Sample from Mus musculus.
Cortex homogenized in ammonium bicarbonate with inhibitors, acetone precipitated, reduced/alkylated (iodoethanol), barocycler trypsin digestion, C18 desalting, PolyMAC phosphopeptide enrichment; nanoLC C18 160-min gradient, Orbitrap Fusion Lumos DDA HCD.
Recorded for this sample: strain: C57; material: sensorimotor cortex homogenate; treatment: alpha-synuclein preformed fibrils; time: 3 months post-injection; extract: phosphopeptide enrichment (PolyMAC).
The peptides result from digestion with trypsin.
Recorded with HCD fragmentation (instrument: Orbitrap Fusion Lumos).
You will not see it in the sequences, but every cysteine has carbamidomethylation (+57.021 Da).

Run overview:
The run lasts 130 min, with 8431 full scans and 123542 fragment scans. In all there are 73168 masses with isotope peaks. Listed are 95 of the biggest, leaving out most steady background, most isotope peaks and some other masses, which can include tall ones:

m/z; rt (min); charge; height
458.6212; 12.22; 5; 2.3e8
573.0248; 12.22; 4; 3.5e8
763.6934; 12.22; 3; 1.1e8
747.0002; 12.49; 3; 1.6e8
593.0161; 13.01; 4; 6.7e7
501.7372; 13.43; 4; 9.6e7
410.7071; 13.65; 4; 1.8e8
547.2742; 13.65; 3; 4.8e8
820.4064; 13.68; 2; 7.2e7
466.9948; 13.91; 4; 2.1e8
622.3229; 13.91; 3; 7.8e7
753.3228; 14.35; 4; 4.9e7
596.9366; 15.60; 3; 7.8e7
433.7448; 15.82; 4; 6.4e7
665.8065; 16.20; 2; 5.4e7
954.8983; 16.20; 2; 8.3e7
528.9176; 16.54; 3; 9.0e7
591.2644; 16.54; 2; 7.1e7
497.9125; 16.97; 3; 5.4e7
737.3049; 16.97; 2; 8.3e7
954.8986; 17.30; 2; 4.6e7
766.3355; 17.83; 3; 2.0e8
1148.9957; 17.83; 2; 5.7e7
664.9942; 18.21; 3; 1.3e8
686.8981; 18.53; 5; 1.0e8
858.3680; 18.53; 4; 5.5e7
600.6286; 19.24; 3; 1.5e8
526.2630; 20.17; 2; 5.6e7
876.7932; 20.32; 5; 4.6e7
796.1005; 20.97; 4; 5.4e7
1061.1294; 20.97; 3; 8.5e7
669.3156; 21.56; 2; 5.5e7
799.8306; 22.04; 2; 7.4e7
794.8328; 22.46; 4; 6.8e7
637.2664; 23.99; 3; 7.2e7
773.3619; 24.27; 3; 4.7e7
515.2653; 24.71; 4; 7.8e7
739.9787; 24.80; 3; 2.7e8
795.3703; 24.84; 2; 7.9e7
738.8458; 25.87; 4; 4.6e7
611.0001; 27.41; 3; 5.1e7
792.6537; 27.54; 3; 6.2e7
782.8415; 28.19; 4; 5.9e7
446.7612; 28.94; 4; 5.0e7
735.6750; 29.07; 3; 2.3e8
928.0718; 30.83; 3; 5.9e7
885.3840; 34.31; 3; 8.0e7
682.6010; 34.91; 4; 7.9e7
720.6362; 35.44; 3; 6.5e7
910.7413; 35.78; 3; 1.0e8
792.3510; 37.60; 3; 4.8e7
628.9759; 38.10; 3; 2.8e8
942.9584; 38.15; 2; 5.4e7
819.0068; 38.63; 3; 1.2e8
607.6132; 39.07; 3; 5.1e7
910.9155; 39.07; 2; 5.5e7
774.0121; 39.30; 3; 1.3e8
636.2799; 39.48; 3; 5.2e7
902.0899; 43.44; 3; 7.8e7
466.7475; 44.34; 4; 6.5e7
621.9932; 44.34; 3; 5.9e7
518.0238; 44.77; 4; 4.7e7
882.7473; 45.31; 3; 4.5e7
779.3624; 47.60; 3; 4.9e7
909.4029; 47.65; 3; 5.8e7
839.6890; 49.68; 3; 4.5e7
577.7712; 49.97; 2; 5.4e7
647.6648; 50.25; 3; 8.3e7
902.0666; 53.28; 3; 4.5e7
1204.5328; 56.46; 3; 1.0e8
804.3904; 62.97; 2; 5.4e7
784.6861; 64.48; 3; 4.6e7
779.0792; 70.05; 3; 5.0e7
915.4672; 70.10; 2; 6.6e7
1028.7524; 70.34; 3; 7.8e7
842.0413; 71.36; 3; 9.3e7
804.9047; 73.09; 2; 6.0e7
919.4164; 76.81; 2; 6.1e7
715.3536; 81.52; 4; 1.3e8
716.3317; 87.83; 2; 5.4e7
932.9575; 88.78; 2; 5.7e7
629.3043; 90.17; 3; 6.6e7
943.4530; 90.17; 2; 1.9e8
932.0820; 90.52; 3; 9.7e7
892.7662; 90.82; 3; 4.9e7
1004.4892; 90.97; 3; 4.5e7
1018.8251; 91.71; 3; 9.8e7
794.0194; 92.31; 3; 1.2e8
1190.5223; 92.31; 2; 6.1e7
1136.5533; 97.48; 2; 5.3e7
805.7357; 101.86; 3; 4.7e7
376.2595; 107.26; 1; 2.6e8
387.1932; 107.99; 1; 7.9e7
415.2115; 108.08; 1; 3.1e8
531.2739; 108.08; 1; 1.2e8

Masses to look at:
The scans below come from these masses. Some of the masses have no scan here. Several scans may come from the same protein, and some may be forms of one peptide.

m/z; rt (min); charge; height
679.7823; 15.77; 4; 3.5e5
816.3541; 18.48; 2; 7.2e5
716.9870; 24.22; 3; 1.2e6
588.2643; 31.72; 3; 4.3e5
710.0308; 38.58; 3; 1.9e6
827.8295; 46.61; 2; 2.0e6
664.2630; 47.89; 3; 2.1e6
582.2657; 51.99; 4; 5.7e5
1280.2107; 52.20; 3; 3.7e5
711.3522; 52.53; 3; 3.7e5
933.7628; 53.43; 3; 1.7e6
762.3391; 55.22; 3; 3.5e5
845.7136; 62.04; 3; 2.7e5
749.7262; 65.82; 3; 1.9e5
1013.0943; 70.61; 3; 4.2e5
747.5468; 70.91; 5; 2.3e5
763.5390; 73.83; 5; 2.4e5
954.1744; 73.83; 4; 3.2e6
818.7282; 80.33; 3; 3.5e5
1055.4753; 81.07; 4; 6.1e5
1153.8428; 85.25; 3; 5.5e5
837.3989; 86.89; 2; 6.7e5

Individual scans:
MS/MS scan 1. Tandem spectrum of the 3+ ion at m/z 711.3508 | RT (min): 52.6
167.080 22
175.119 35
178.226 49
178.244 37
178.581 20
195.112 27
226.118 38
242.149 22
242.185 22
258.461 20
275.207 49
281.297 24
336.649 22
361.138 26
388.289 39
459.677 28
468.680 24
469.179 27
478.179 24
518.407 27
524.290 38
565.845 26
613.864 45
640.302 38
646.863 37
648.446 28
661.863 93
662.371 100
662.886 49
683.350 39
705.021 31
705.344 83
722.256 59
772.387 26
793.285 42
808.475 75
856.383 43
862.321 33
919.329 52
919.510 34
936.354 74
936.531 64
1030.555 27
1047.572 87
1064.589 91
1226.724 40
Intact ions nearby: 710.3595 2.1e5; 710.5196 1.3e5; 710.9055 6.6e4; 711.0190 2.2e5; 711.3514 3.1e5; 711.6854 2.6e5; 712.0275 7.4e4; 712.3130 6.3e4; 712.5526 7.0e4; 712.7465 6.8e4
ID: QRSS[Phospho]EAASGIQQCLFLKK as its M+1 isotope
Confidence: low, 50%
Other contenders: QRS[Phospho]SEAASGIQQCLFLKK as its M+1 isotope (very low, 30%); QRSSEAAS[Phospho]GIQQCLFLKK as its M+1 isotope (very low, 10%)
Annotated peaks, assuming the first:
1064.59: y8
1047.57: y8-NH3
705.34: p-NH3+++
808.48: y6
936.35: b9-H2O
936.53: y7
722.26: b6-NH3
275.21: y2
856.38: b9-H3PO4
793.29: b7-NH3
388.29: y3
524.29: y8-NH3++
919.51: y7-NH3
705.02: p-H2O+++
648.45: y5
469.18: b9-NH3++
361.14: b6-H2O++
468.68: b9-H2O++
242.19: internal-LK
242.15: internal-IQ

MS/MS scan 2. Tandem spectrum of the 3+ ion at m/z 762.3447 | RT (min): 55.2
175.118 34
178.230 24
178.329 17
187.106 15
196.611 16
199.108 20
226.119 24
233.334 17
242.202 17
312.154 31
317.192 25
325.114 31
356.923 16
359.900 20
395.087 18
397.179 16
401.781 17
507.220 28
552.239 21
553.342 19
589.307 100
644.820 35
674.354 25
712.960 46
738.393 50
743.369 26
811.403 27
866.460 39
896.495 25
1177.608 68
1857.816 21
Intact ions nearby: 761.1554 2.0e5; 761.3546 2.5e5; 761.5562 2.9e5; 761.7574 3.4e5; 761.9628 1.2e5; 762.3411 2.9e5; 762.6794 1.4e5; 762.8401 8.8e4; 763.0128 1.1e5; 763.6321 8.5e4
ID: [Gln->pyro-Glu]-QSLS[Phospho]SADNLEPDVQGHQVAAR
Confidence: low, 45%
Other contenders: [Gln->pyro-Glu]-QSLSS[Phospho]ADNLEPDVQGHQVAAR (low, 40%)
Annotated peaks, assuming the first:
589.31: y11++
1177.61: y11
738.39: y7
866.46: y8
644.82: y12-H2O++
175.12: y1
312.15: b3
317.19: y3

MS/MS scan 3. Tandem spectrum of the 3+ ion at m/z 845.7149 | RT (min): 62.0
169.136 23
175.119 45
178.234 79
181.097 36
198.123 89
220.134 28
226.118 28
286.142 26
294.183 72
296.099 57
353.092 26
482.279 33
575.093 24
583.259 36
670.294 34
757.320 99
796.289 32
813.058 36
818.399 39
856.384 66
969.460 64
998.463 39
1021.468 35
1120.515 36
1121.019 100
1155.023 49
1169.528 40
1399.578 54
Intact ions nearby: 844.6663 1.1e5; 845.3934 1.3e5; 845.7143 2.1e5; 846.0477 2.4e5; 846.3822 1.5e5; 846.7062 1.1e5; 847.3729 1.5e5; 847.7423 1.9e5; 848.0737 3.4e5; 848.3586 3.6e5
ID: KS[Phospho]PSEARQDVDLCLVSSCEFK
Confidence: fairly high, 85%
Other contenders: none found
Annotated peaks:
757.32: y6
198.12: b2-H3PO4
294.18: y2
856.38: y7
969.46: y8
296.10: b2
1155.02: y20-H3PO4++
583.26: y4
1120.52: y19++
813.06: p-H3PO4+++
670.29: y5

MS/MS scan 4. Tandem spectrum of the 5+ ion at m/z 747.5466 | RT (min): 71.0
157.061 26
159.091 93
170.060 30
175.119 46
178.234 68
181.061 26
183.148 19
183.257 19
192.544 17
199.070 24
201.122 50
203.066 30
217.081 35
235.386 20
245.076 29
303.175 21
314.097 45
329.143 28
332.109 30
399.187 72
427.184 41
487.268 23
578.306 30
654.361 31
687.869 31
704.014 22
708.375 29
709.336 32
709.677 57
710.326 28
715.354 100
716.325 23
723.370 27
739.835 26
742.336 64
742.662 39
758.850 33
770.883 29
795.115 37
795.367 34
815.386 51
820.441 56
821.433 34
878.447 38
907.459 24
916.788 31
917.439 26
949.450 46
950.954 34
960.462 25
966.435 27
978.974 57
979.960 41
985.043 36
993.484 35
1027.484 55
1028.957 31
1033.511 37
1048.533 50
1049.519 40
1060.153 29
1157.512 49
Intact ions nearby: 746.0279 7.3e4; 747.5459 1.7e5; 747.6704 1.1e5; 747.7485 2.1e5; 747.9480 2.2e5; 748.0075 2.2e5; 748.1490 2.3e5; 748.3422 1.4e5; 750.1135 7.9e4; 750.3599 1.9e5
ID: ESDILSDEDEDFHHPLKQGS[Phospho]PTKDIEIQFQR
Confidence: low, 50%
Other contenders: ESDILS[Phospho]DEDEDFHHPLKQGSPTKDIEIQFQR (low, 40%)
Annotated peaks, assuming the first:
742.34: b7-H2O
820.44: y6
1048.53: y8
175.12: y1
314.10: b3-H2O
427.18: b4-H2O
217.08: b2
687.87: y11++
332.11: b3
578.31: y4
199.07: b2-H2O
303.18: y2

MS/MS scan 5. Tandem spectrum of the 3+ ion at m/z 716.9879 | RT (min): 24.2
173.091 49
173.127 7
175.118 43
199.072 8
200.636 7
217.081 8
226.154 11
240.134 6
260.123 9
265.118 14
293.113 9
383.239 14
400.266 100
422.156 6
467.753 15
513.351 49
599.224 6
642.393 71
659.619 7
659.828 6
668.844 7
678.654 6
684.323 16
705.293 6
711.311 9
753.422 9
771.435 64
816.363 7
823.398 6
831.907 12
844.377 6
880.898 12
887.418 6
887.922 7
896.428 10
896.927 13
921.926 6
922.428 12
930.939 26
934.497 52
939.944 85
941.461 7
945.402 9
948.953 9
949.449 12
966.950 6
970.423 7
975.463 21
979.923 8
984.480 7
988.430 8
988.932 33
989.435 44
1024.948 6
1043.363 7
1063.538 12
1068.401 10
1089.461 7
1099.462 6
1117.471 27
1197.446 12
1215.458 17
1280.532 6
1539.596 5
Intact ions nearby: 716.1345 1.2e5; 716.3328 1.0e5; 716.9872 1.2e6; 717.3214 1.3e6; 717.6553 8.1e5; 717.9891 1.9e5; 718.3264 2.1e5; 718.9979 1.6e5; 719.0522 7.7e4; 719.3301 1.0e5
ID: TASETRS[Phospho]EGSEYEEIPKR
Confidence: medium, 70%
Other contenders: TASET[Phospho]RSEGSEYEEIPKR (very low, 20%); TASETRSEGS[Phospho]EYEEIPKR (very low, 5%)
Annotated peaks, assuming the first:
400.27: y3
939.94: y16-H3PO4++
642.39: y5
771.44: y6
934.50: y7
173.09: b2
513.35: y4
989.44: y16++ iso1
175.12: y1
988.93: y16++
1117.47: b11-H3PO4
975.46: y17-H3PO4++
1215.46: b11
684.32: p-H3PO4+++
467.75: y7++
265.12: internal-EY-CO
383.24: y3-NH3
896.93: y15-H3PO4++ iso1
1063.54: y8
1197.45: b11-H2O
831.91: y14-H3PO4++
880.90: y14++
226.15: internal-PK
896.43: y15-H3PO4++
1068.40: b10-H2O
293.11: internal-EY
753.42: y6-H2O
711.31: p-NH3+++
260.12: b3
979.92: y16-H2O++
199.07: internal-SE-H2O
217.08: internal-SE
988.43: b10-H3PO4
200.64: y3++
422.16: internal-EYE
1280.53: b12-H3PO4
705.29: b13-H3PO4++
599.22: b11-H2O++
844.38: b8-H3PO4

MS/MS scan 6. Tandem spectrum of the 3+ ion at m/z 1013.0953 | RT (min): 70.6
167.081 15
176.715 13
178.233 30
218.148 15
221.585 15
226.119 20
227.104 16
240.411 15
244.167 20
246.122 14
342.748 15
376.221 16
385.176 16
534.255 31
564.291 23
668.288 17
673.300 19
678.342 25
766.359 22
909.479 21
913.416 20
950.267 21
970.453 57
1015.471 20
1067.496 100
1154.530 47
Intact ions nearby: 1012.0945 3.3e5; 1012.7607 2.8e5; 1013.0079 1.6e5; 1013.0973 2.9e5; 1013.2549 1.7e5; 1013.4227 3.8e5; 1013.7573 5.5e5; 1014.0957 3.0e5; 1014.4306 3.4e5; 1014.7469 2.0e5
ID: SDIS[Phospho]PLT[Phospho]PRESS[Phospho]PLYSPGFSDSTSAAK
Confidence: low, 50%
Other contenders: SDIS[Phospho]PLT[Phospho]PRES[Phospho]SPLYSPGFSDSTSAAK (very low, 10%); S[Phospho]DISPLT[Phospho]PRESS[Phospho]PLYSPGFSDSTSAAK (very low, 5%); S[Phospho]DIS[Phospho]PLTPRESS[Phospho]PLYSPGFSDSTSAAK (very low, 5%)
Annotated peaks, assuming the first:
1067.50: y11
970.45: y10
1154.53: y12
534.26: y11++
564.29: y6
766.36: y8
913.42: y9
376.22: y4
385.18: b4-H3PO4
218.15: y2

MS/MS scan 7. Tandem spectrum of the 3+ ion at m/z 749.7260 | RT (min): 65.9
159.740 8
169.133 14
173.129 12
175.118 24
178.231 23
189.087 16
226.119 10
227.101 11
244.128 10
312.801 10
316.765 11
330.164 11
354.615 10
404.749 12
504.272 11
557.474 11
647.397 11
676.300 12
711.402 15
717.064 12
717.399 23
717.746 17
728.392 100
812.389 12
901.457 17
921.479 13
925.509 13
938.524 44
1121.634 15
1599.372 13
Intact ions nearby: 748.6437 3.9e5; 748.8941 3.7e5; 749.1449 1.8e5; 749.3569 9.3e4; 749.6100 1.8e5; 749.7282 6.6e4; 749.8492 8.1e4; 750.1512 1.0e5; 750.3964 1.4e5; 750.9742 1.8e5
ID: TSIDKDIQKLS[Phospho]PIPEEVVR
Confidence: fairly high, 90%
Other contenders: none found
Annotated peaks:
728.39: y6
938.52: y8
175.12: y1
717.40: p-H3PO4+++ iso1
901.46: b8
189.09: b2
711.40: b13-H3PO4++
717.06: p-H3PO4+++
227.10: internal-PE
504.27: y9-H3PO4++
244.13: internal-DK

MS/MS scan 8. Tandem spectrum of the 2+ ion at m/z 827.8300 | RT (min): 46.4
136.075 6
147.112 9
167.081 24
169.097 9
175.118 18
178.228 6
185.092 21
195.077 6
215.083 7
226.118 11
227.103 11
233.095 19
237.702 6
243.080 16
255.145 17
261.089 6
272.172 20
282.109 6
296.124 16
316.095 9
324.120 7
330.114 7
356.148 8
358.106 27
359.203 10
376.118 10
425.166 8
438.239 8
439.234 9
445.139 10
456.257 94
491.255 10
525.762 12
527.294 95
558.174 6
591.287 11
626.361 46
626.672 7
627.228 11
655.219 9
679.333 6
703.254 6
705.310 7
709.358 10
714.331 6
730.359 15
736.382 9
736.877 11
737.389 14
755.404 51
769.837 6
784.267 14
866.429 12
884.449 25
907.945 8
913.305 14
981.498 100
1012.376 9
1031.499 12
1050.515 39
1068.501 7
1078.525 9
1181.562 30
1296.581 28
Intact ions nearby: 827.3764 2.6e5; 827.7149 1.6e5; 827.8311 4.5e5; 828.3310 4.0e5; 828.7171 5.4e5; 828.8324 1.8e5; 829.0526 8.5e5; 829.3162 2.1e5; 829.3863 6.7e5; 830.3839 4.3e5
ID: EMDMS[Phospho]PEEVAPSPR
Confidence: high, 99%
Other contenders: none found
Annotated peaks:
981.50: y9
527.29: y5
456.26: y4
755.40: y7
626.36: y6
1050.52: y10-H3PO4
1181.56: y11-H3PO4
1296.58: y12-H3PO4
358.11: b3-H2O
884.45: y8
167.08: internal-PS-H2O
185.09: internal-PS
272.17: y2
233.10: a2
175.12: y1
255.15: y2-NH3
243.08: b2-H2O
737.39: y7-H2O
866.43: y8-H2O
525.76: y10-H3PO4++
227.10: internal-PE
591.29: y11-H3PO4++
359.20: y3
376.12: b3
491.26: y9++
439.23: y4-NH3
169.10: internal-AP
356.15: internal-PEE
261.09: b2

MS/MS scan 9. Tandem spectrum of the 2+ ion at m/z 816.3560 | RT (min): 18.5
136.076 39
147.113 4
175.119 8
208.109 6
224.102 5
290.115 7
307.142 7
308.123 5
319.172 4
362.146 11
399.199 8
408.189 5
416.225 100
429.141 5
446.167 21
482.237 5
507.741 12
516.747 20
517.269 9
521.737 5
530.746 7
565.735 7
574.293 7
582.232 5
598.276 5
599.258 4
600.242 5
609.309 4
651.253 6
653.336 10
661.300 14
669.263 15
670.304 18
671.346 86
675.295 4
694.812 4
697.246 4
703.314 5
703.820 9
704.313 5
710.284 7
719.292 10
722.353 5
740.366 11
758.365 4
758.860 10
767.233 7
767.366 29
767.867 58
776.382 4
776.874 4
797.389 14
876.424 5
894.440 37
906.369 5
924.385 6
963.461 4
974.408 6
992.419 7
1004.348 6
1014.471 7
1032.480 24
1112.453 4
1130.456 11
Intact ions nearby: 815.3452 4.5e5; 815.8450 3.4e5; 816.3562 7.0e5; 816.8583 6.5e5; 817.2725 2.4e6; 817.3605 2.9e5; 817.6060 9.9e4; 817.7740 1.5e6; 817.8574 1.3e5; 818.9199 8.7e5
ID: RRS[Phospho]CDLAGVETCK
Confidence: low, 40%
Other contenders: RRSCDLAGVET[Phospho]CK (very low, 15%); LASGASSSS[Phospho]SEEQRR (very low, 10%)
Annotated peaks, assuming the first:
767.37: p-H3PO4++
307.14: y2
290.12: y2-NH3
651.25: y11-H2O++
408.19: y3
147.11: y1

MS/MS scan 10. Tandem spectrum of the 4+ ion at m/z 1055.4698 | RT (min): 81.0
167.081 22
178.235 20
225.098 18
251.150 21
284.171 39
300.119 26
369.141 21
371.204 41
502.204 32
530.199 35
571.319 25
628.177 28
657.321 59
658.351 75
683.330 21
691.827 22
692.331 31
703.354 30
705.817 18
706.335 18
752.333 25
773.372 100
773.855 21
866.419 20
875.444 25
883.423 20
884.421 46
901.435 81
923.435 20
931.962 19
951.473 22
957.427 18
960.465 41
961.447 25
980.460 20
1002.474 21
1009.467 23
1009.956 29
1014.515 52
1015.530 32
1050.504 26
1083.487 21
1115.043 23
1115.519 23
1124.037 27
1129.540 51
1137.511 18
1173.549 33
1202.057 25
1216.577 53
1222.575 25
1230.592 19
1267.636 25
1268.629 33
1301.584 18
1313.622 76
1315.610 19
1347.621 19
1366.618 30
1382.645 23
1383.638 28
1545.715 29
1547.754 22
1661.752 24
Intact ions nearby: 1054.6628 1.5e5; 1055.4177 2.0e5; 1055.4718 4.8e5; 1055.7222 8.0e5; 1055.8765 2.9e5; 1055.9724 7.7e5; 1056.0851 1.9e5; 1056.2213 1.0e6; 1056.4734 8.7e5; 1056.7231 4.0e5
ID: QS[Phospho]PDHPTLGASVLHITENGPTEVDYS[Phospho]PSDIQDSSLSHK
Confidence: low, 50%
Other contenders: QS[Phospho]PDHPTLGAS[Phospho]VLHITENGPTEVDYSPSDIQDSSLSHK (very low, 5%); QS[Phospho]PDHPT[Phospho]LGASVLHITENGPTEVDYSPSDIQDSSLSHK (very low, 5%); QSPDHPTLGAS[Phospho]VLHITENGPTEVDYS[Phospho]PSDIQDSSLSHK (very low, 5%)
Annotated peaks, assuming the first:
773.37: y7
901.44: y8
1313.62: y12
658.35: y6
657.32: y12++
1216.58: y11
1014.52: y9
1129.54: y10
884.42: y8-NH3
371.20: y3
284.17: y2
692.33: b13++
1366.62: b13-NH3
1545.72: y14-H3PO4
1383.64: b13
628.18: b5-NH3
300.12: internal-PSD
571.32: y5
752.33: b14-NH3++
1222.58: b23-NH3++
1382.65: y13-H3PO4
1009.47: b19-NH3++
691.83: y13-H3PO4++
251.15: internal-LH
923.44: b17-H2O++
883.42: y8-H2O
980.46: b18-H2O++
225.10: internal-SH

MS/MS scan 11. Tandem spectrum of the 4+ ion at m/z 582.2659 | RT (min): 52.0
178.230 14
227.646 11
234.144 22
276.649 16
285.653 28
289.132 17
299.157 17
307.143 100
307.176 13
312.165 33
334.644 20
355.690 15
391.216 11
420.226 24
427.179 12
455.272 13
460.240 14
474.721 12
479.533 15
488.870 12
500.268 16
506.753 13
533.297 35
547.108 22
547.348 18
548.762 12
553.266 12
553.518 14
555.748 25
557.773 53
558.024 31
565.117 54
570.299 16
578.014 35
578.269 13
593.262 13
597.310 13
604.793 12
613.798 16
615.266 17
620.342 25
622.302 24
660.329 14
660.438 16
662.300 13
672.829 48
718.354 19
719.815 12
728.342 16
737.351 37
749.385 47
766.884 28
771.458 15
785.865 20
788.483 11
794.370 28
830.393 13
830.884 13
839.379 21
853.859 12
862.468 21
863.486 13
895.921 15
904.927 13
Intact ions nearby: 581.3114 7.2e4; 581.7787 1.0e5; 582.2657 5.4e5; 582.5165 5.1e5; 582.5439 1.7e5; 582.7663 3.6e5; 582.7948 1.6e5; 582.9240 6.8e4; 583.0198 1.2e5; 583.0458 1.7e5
ID: RKTS[Phospho]DANETEDHLESLICK
Confidence: low, 60%
Other contenders: RKT[Phospho]SDANETEDHLESLICK (very low, 35%)
Annotated peaks, assuming the first:
307.14: y2
557.77: y9++
672.83: y11++
749.39: y6
737.35: y12++
578.01: p-NH3++++
285.65: b5-H3PO4++
794.37: y13++
620.34: y5
622.30: y10++
420.23: y3
862.47: y7
334.64: b5++
785.87: y13-NH3++
289.13: y2-H2O
615.27: b11-H3PO4++
728.34: y12-H2O++
570.30: b5-H3PO4
500.27: y8++
455.27: b4-H3PO4
578.27: p-NH3++++ iso1
904.93: b16-H3PO4++
427.18: b7++
853.86: b14++
488.87: b12+++

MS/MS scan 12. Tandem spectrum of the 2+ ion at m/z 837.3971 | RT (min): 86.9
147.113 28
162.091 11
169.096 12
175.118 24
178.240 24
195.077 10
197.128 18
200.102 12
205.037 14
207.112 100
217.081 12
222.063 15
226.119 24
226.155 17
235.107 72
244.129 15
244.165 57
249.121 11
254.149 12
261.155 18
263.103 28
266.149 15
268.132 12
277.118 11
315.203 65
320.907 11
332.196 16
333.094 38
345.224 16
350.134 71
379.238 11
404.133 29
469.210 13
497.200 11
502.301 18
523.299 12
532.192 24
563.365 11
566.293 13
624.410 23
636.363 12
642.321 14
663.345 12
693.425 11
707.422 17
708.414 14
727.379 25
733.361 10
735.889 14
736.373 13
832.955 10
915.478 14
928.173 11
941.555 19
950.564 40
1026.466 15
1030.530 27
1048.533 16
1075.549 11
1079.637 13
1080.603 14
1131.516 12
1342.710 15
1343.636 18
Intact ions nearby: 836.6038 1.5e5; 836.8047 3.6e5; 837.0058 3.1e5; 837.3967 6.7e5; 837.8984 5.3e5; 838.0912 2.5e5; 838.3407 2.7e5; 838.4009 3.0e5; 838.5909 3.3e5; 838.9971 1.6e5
ID: SFDFEGSLS[Phospho]PVIAPK
Confidence: fairly high, 95%
Other contenders: none found
Annotated peaks:
207.11: a2
235.11: b2
350.13: b3
315.20: y3
244.17: y2
950.56: y10-H3PO4
147.11: y1
1030.53: y10-H2O
624.41: y6
226.16: y2-H2O
1048.53: y10
469.21: a4
693.43: y7-H3PO4
497.20: b4

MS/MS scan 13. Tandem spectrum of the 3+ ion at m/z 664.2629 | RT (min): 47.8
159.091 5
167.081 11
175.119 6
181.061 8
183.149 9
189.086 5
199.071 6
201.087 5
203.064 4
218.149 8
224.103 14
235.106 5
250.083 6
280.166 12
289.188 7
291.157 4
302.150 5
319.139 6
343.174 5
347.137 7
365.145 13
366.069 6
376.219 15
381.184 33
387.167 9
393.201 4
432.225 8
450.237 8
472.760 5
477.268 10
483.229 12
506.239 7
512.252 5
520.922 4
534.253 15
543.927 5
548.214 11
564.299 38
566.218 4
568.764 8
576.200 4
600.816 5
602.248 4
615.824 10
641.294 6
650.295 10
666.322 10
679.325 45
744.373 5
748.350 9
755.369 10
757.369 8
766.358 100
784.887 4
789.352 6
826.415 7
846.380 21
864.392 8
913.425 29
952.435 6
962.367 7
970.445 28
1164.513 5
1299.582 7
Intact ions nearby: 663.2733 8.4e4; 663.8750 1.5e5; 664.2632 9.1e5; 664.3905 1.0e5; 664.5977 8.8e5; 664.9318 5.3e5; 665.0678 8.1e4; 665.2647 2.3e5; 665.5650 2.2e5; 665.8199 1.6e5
ID: ESS[Phospho]PLYS[Phospho]PGFSDSTSAAK
Confidence: medium, 75%
Other contenders: ES[Phospho]SPLYS[Phospho]PGFSDSTSAAK (very low, 25%)
Annotated peaks, assuming the first:
766.36: y8
679.33: y7
564.30: y6
913.43: y9
970.45: y10
376.22: y4
534.25: y11++
650.30: y13-H3PO4++
755.37: y15-H3PO4++
477.27: y5
748.35: y8-H2O
568.76: y12-H3PO4++
218.15: y2
289.19: y3
1299.58: y13-H3PO4
952.44: y10-H2O
366.07: b3-H2O
199.07: b2-H2O
302.15: internal-PGF
189.09: a2
235.11: internal-FS
203.06: internal-SD

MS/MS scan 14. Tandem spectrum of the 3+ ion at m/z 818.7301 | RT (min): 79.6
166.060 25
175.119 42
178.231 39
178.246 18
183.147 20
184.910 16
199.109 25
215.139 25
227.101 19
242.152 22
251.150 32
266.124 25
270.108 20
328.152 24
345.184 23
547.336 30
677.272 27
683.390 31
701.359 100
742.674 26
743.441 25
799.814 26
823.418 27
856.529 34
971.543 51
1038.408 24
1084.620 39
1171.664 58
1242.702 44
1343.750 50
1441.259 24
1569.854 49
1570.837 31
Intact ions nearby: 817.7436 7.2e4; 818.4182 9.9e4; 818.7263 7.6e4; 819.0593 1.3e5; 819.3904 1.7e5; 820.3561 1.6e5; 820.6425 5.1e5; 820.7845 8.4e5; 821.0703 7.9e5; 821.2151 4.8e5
ID: HQS[Phospho]LDSHPETASIDLNLVLER
Confidence: low, 55%
Other contenders: HQSLDS[Phospho]HPETASIDLNLVLER (low, 45%)
Annotated peaks, assuming the first:
1171.66: y10
971.54: y8
1343.75: y12
1569.85: y14
1242.70: y11
175.12: y1
1084.62: y9
856.53: y7
743.44: y6
266.12: b2
199.11: internal-PE-CO
328.15: internal-PET
227.10: internal-PE

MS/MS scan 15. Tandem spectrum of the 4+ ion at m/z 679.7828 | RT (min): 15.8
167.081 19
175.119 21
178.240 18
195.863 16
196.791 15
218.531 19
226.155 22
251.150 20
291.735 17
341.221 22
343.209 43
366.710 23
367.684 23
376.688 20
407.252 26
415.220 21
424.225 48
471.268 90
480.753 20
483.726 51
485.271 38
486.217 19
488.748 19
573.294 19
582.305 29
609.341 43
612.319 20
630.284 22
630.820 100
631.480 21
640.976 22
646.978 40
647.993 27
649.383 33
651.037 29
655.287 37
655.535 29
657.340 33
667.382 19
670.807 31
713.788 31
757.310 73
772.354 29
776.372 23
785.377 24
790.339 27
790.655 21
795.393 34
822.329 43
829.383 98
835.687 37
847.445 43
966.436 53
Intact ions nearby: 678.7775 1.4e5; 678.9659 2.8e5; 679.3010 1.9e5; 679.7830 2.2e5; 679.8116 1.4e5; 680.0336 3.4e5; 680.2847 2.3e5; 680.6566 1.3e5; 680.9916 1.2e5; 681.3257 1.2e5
ID: LHRIET[Phospho]DEESCDNAHGDADQPAR
Confidence: high, 99%
Other contenders: none found
Annotated peaks:
829.38: y8
471.27: y4
757.31: y14++
966.44: y9
483.73: y9++
424.23: b7-H3PO4++
343.21: y3
847.45: b7-H3PO4
655.29: p-H3PO4++++
649.38: b5
657.34: y6
713.79: y13++
655.54: p-H3PO4++++ iso1
772.35: y7
407.25: b3
366.71: b6-H3PO4++
175.12: y1
251.15: b2
488.75: b8-H3PO4++

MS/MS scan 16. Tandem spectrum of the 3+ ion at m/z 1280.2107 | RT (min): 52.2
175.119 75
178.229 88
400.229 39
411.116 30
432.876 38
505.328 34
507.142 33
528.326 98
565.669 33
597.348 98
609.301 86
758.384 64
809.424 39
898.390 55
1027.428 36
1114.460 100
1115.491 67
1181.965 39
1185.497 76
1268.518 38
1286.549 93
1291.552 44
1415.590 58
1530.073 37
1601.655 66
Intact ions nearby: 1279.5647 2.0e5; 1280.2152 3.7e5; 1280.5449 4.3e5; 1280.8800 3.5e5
ID: RTAAKS[Phospho]PDLSNQNSDQANEEWETASESSDFASER as its M+1 isotope
Confidence: medium, 70%
Other contenders: none found
Annotated peaks:
1114.46: y10
597.35: b6-H3PO4
528.33: b5
1286.55: y12
609.30: y5
1185.50: y11
175.12: y1
1601.66: y14
1415.59: y13
898.39: y8
400.23: b4
809.42: b8-H3PO4
1268.52: y12-H2O
1027.43: y9

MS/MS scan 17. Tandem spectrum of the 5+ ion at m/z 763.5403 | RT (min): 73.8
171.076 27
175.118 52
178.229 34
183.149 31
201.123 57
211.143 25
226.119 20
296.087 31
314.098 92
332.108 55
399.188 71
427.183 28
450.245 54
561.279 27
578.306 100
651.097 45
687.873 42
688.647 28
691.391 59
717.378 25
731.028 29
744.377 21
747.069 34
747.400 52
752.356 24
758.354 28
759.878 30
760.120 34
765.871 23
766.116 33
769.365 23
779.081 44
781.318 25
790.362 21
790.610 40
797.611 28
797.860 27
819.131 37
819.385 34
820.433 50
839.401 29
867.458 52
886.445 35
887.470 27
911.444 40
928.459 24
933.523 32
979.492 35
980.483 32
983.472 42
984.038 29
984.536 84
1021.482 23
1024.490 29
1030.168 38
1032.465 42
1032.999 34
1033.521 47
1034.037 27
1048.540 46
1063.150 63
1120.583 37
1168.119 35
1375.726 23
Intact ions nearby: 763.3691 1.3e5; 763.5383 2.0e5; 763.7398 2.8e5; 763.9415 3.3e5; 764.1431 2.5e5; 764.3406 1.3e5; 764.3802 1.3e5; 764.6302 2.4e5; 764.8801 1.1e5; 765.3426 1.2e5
ID: ESDILS[Phospho]DEDEDFHHPLKQGS[Phospho]PTKDIEIQFQR
Confidence: fairly high, 85%
Other contenders: ES[Phospho]DILSDEDEDFHHPLKQGS[Phospho]PTKDIEIQFQR (very low, 5%)
Annotated peaks, assuming the first:
578.31: y4
314.10: b3-H2O
691.39: y5
332.11: b3
450.25: y3
175.12: y1
820.43: y6
1048.54: y8
687.87: y11++
933.52: y7
984.04: y17-H3PO4++
427.18: b4-H2O
561.28: y4-NH3

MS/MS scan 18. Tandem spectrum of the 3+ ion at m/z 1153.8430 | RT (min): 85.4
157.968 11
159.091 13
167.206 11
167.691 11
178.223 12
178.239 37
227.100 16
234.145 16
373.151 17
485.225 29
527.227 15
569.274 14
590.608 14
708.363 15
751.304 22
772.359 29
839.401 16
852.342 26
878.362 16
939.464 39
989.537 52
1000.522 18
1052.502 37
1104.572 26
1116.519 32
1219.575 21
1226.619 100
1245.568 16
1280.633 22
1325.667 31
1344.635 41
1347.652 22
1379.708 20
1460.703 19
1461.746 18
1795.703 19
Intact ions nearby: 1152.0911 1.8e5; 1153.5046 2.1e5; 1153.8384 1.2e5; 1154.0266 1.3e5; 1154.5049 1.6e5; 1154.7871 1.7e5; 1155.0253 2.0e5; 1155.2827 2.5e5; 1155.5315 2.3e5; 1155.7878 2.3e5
ID: no confident match

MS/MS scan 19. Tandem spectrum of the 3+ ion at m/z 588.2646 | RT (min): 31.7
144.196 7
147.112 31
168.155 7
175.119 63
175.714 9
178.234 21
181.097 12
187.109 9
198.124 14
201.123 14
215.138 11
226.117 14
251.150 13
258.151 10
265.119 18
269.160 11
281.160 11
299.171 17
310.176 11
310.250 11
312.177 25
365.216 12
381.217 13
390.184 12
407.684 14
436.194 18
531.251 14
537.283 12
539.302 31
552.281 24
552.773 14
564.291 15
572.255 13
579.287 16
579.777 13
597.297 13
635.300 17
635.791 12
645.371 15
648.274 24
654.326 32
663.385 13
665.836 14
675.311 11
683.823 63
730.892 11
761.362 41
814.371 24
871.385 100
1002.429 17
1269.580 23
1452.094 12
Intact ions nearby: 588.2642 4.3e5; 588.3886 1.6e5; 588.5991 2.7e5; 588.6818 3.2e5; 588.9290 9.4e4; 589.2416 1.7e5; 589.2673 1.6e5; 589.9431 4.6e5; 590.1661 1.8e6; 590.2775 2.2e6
ID: KS[Phospho]TPPGLMGCDNIHR
Confidence: medium, 75%
Other contenders: KST[Phospho]PPGLMGCDNIHR (very low, 25%)
Annotated peaks, assuming the first:
871.39: y7
175.12: y1
683.82: y12++
761.36: b7
654.33: y5
539.30: y4
312.18: y2
648.27: b6
814.37: y6
1269.58: y11
436.19: y7++
299.17: b3-H3PO4
1002.43: y8
635.30: y11++
407.68: y6++
198.12: b2-H3PO4
663.39: b7-H3PO4
251.15: internal-IH
365.22: internal-PPGL
675.31: y12-NH3++

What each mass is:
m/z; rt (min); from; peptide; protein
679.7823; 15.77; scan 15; LHRIET[Phospho]DEESCDNAHGDADQPAR; Rsf1
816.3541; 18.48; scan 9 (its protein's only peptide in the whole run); RRS[Phospho]CDLAGVETCK (only a guess); Lcmt1, if the peptide is right (rests on one peptide)
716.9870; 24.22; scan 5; TASETRS[Phospho]EGSEYEEIPKR (site uncertain); Prrc2a
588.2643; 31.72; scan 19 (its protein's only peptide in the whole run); KS[Phospho]TPPGLMGCDNIHR (site uncertain); Arhgap32 (rests on one peptide)
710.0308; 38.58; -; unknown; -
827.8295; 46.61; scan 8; EMDMS[Phospho]PEEVAPSPR; Trim32
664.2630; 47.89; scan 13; ESS[Phospho]PLYS[Phospho]PGFSDSTSAAK (site uncertain); Map1b
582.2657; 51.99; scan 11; RKTS[Phospho]DANETEDHLESLICK (site uncertain); Ncbp1
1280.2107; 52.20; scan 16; RTAAKS[Phospho]PDLSNQNSDQANEEWETASESSDFASER as its M+1 isotope (uncertain); Prrc2a, if the peptide is right
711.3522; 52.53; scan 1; QRSS[Phospho]EAASGIQQCLFLKK as its M+1 isotope (site uncertain); Trim32
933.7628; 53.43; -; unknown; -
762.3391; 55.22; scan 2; [Gln->pyro-Glu]-QSLS[Phospho]SADNLEPDVQGHQVAAR (site uncertain); Arfgef2
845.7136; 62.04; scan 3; KS[Phospho]PSEARQDVDLCLVSSCEFK; Map1b
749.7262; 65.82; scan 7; TSIDKDIQKLS[Phospho]PIPEEVVR; Rsf1
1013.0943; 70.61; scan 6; SDIS[Phospho]PLT[Phospho]PRESS[Phospho]PLYSPGFSDSTSAAK (uncertain); Map1b, if the peptide is right
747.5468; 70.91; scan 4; ESDILSDEDEDFHHPLKQGS[Phospho]PTKDIEIQFQR (site uncertain); Tiam2
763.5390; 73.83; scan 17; ESDILS[Phospho]DEDEDFHHPLKQGS[Phospho]PTKDIEIQFQR (site uncertain); Tiam2
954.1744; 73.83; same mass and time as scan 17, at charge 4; ESDILS[Phospho]DEDEDFHHPLKQGS[Phospho]PTKDIEIQFQR (site uncertain); Tiam2
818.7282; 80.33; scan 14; HQS[Phospho]LDSHPETASIDLNLVLER (site uncertain); Tiam2
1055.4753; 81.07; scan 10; QS[Phospho]PDHPTLGASVLHITENGPTEVDYS[Phospho]PSDIQDSSLSHK (uncertain); Map1b, if the peptide is right
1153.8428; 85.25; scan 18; unknown; -
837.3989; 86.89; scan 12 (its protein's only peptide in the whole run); SFDFEGSLS[Phospho]PVIAPK; Anapc1 (rests on one peptide)

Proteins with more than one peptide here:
- Scans 1 and 8: 2 peptides of E3 ubiquitin-protein ligase TRIM32 (Trim32, Q8CH72). These scans cover residues 326-339 and 345-362 of its 655 residues.
- Scans 3 and 13: 2 peptides of Microtubule-associated protein 1B (Map1b, P14873). These scans cover residues 1787-1804 and 2067-2087 of its 2464 residues. Scans 6 and 10 may belong here too.
- Scans 4, 14 and 17: 2 peptides of Rho guanine nucleotide exchange factor TIAM2 (Tiam2, Q6ZPF3). These scans cover residues 1585-1615 and 1670-1690 of its 1715 residues.
- Scans 7 and 15: 2 peptides of Remodeling and spacing factor 1 (Rsf1, E9PWW9). These scans cover residues 598-616 and 1303-1325 of its 1441 residues.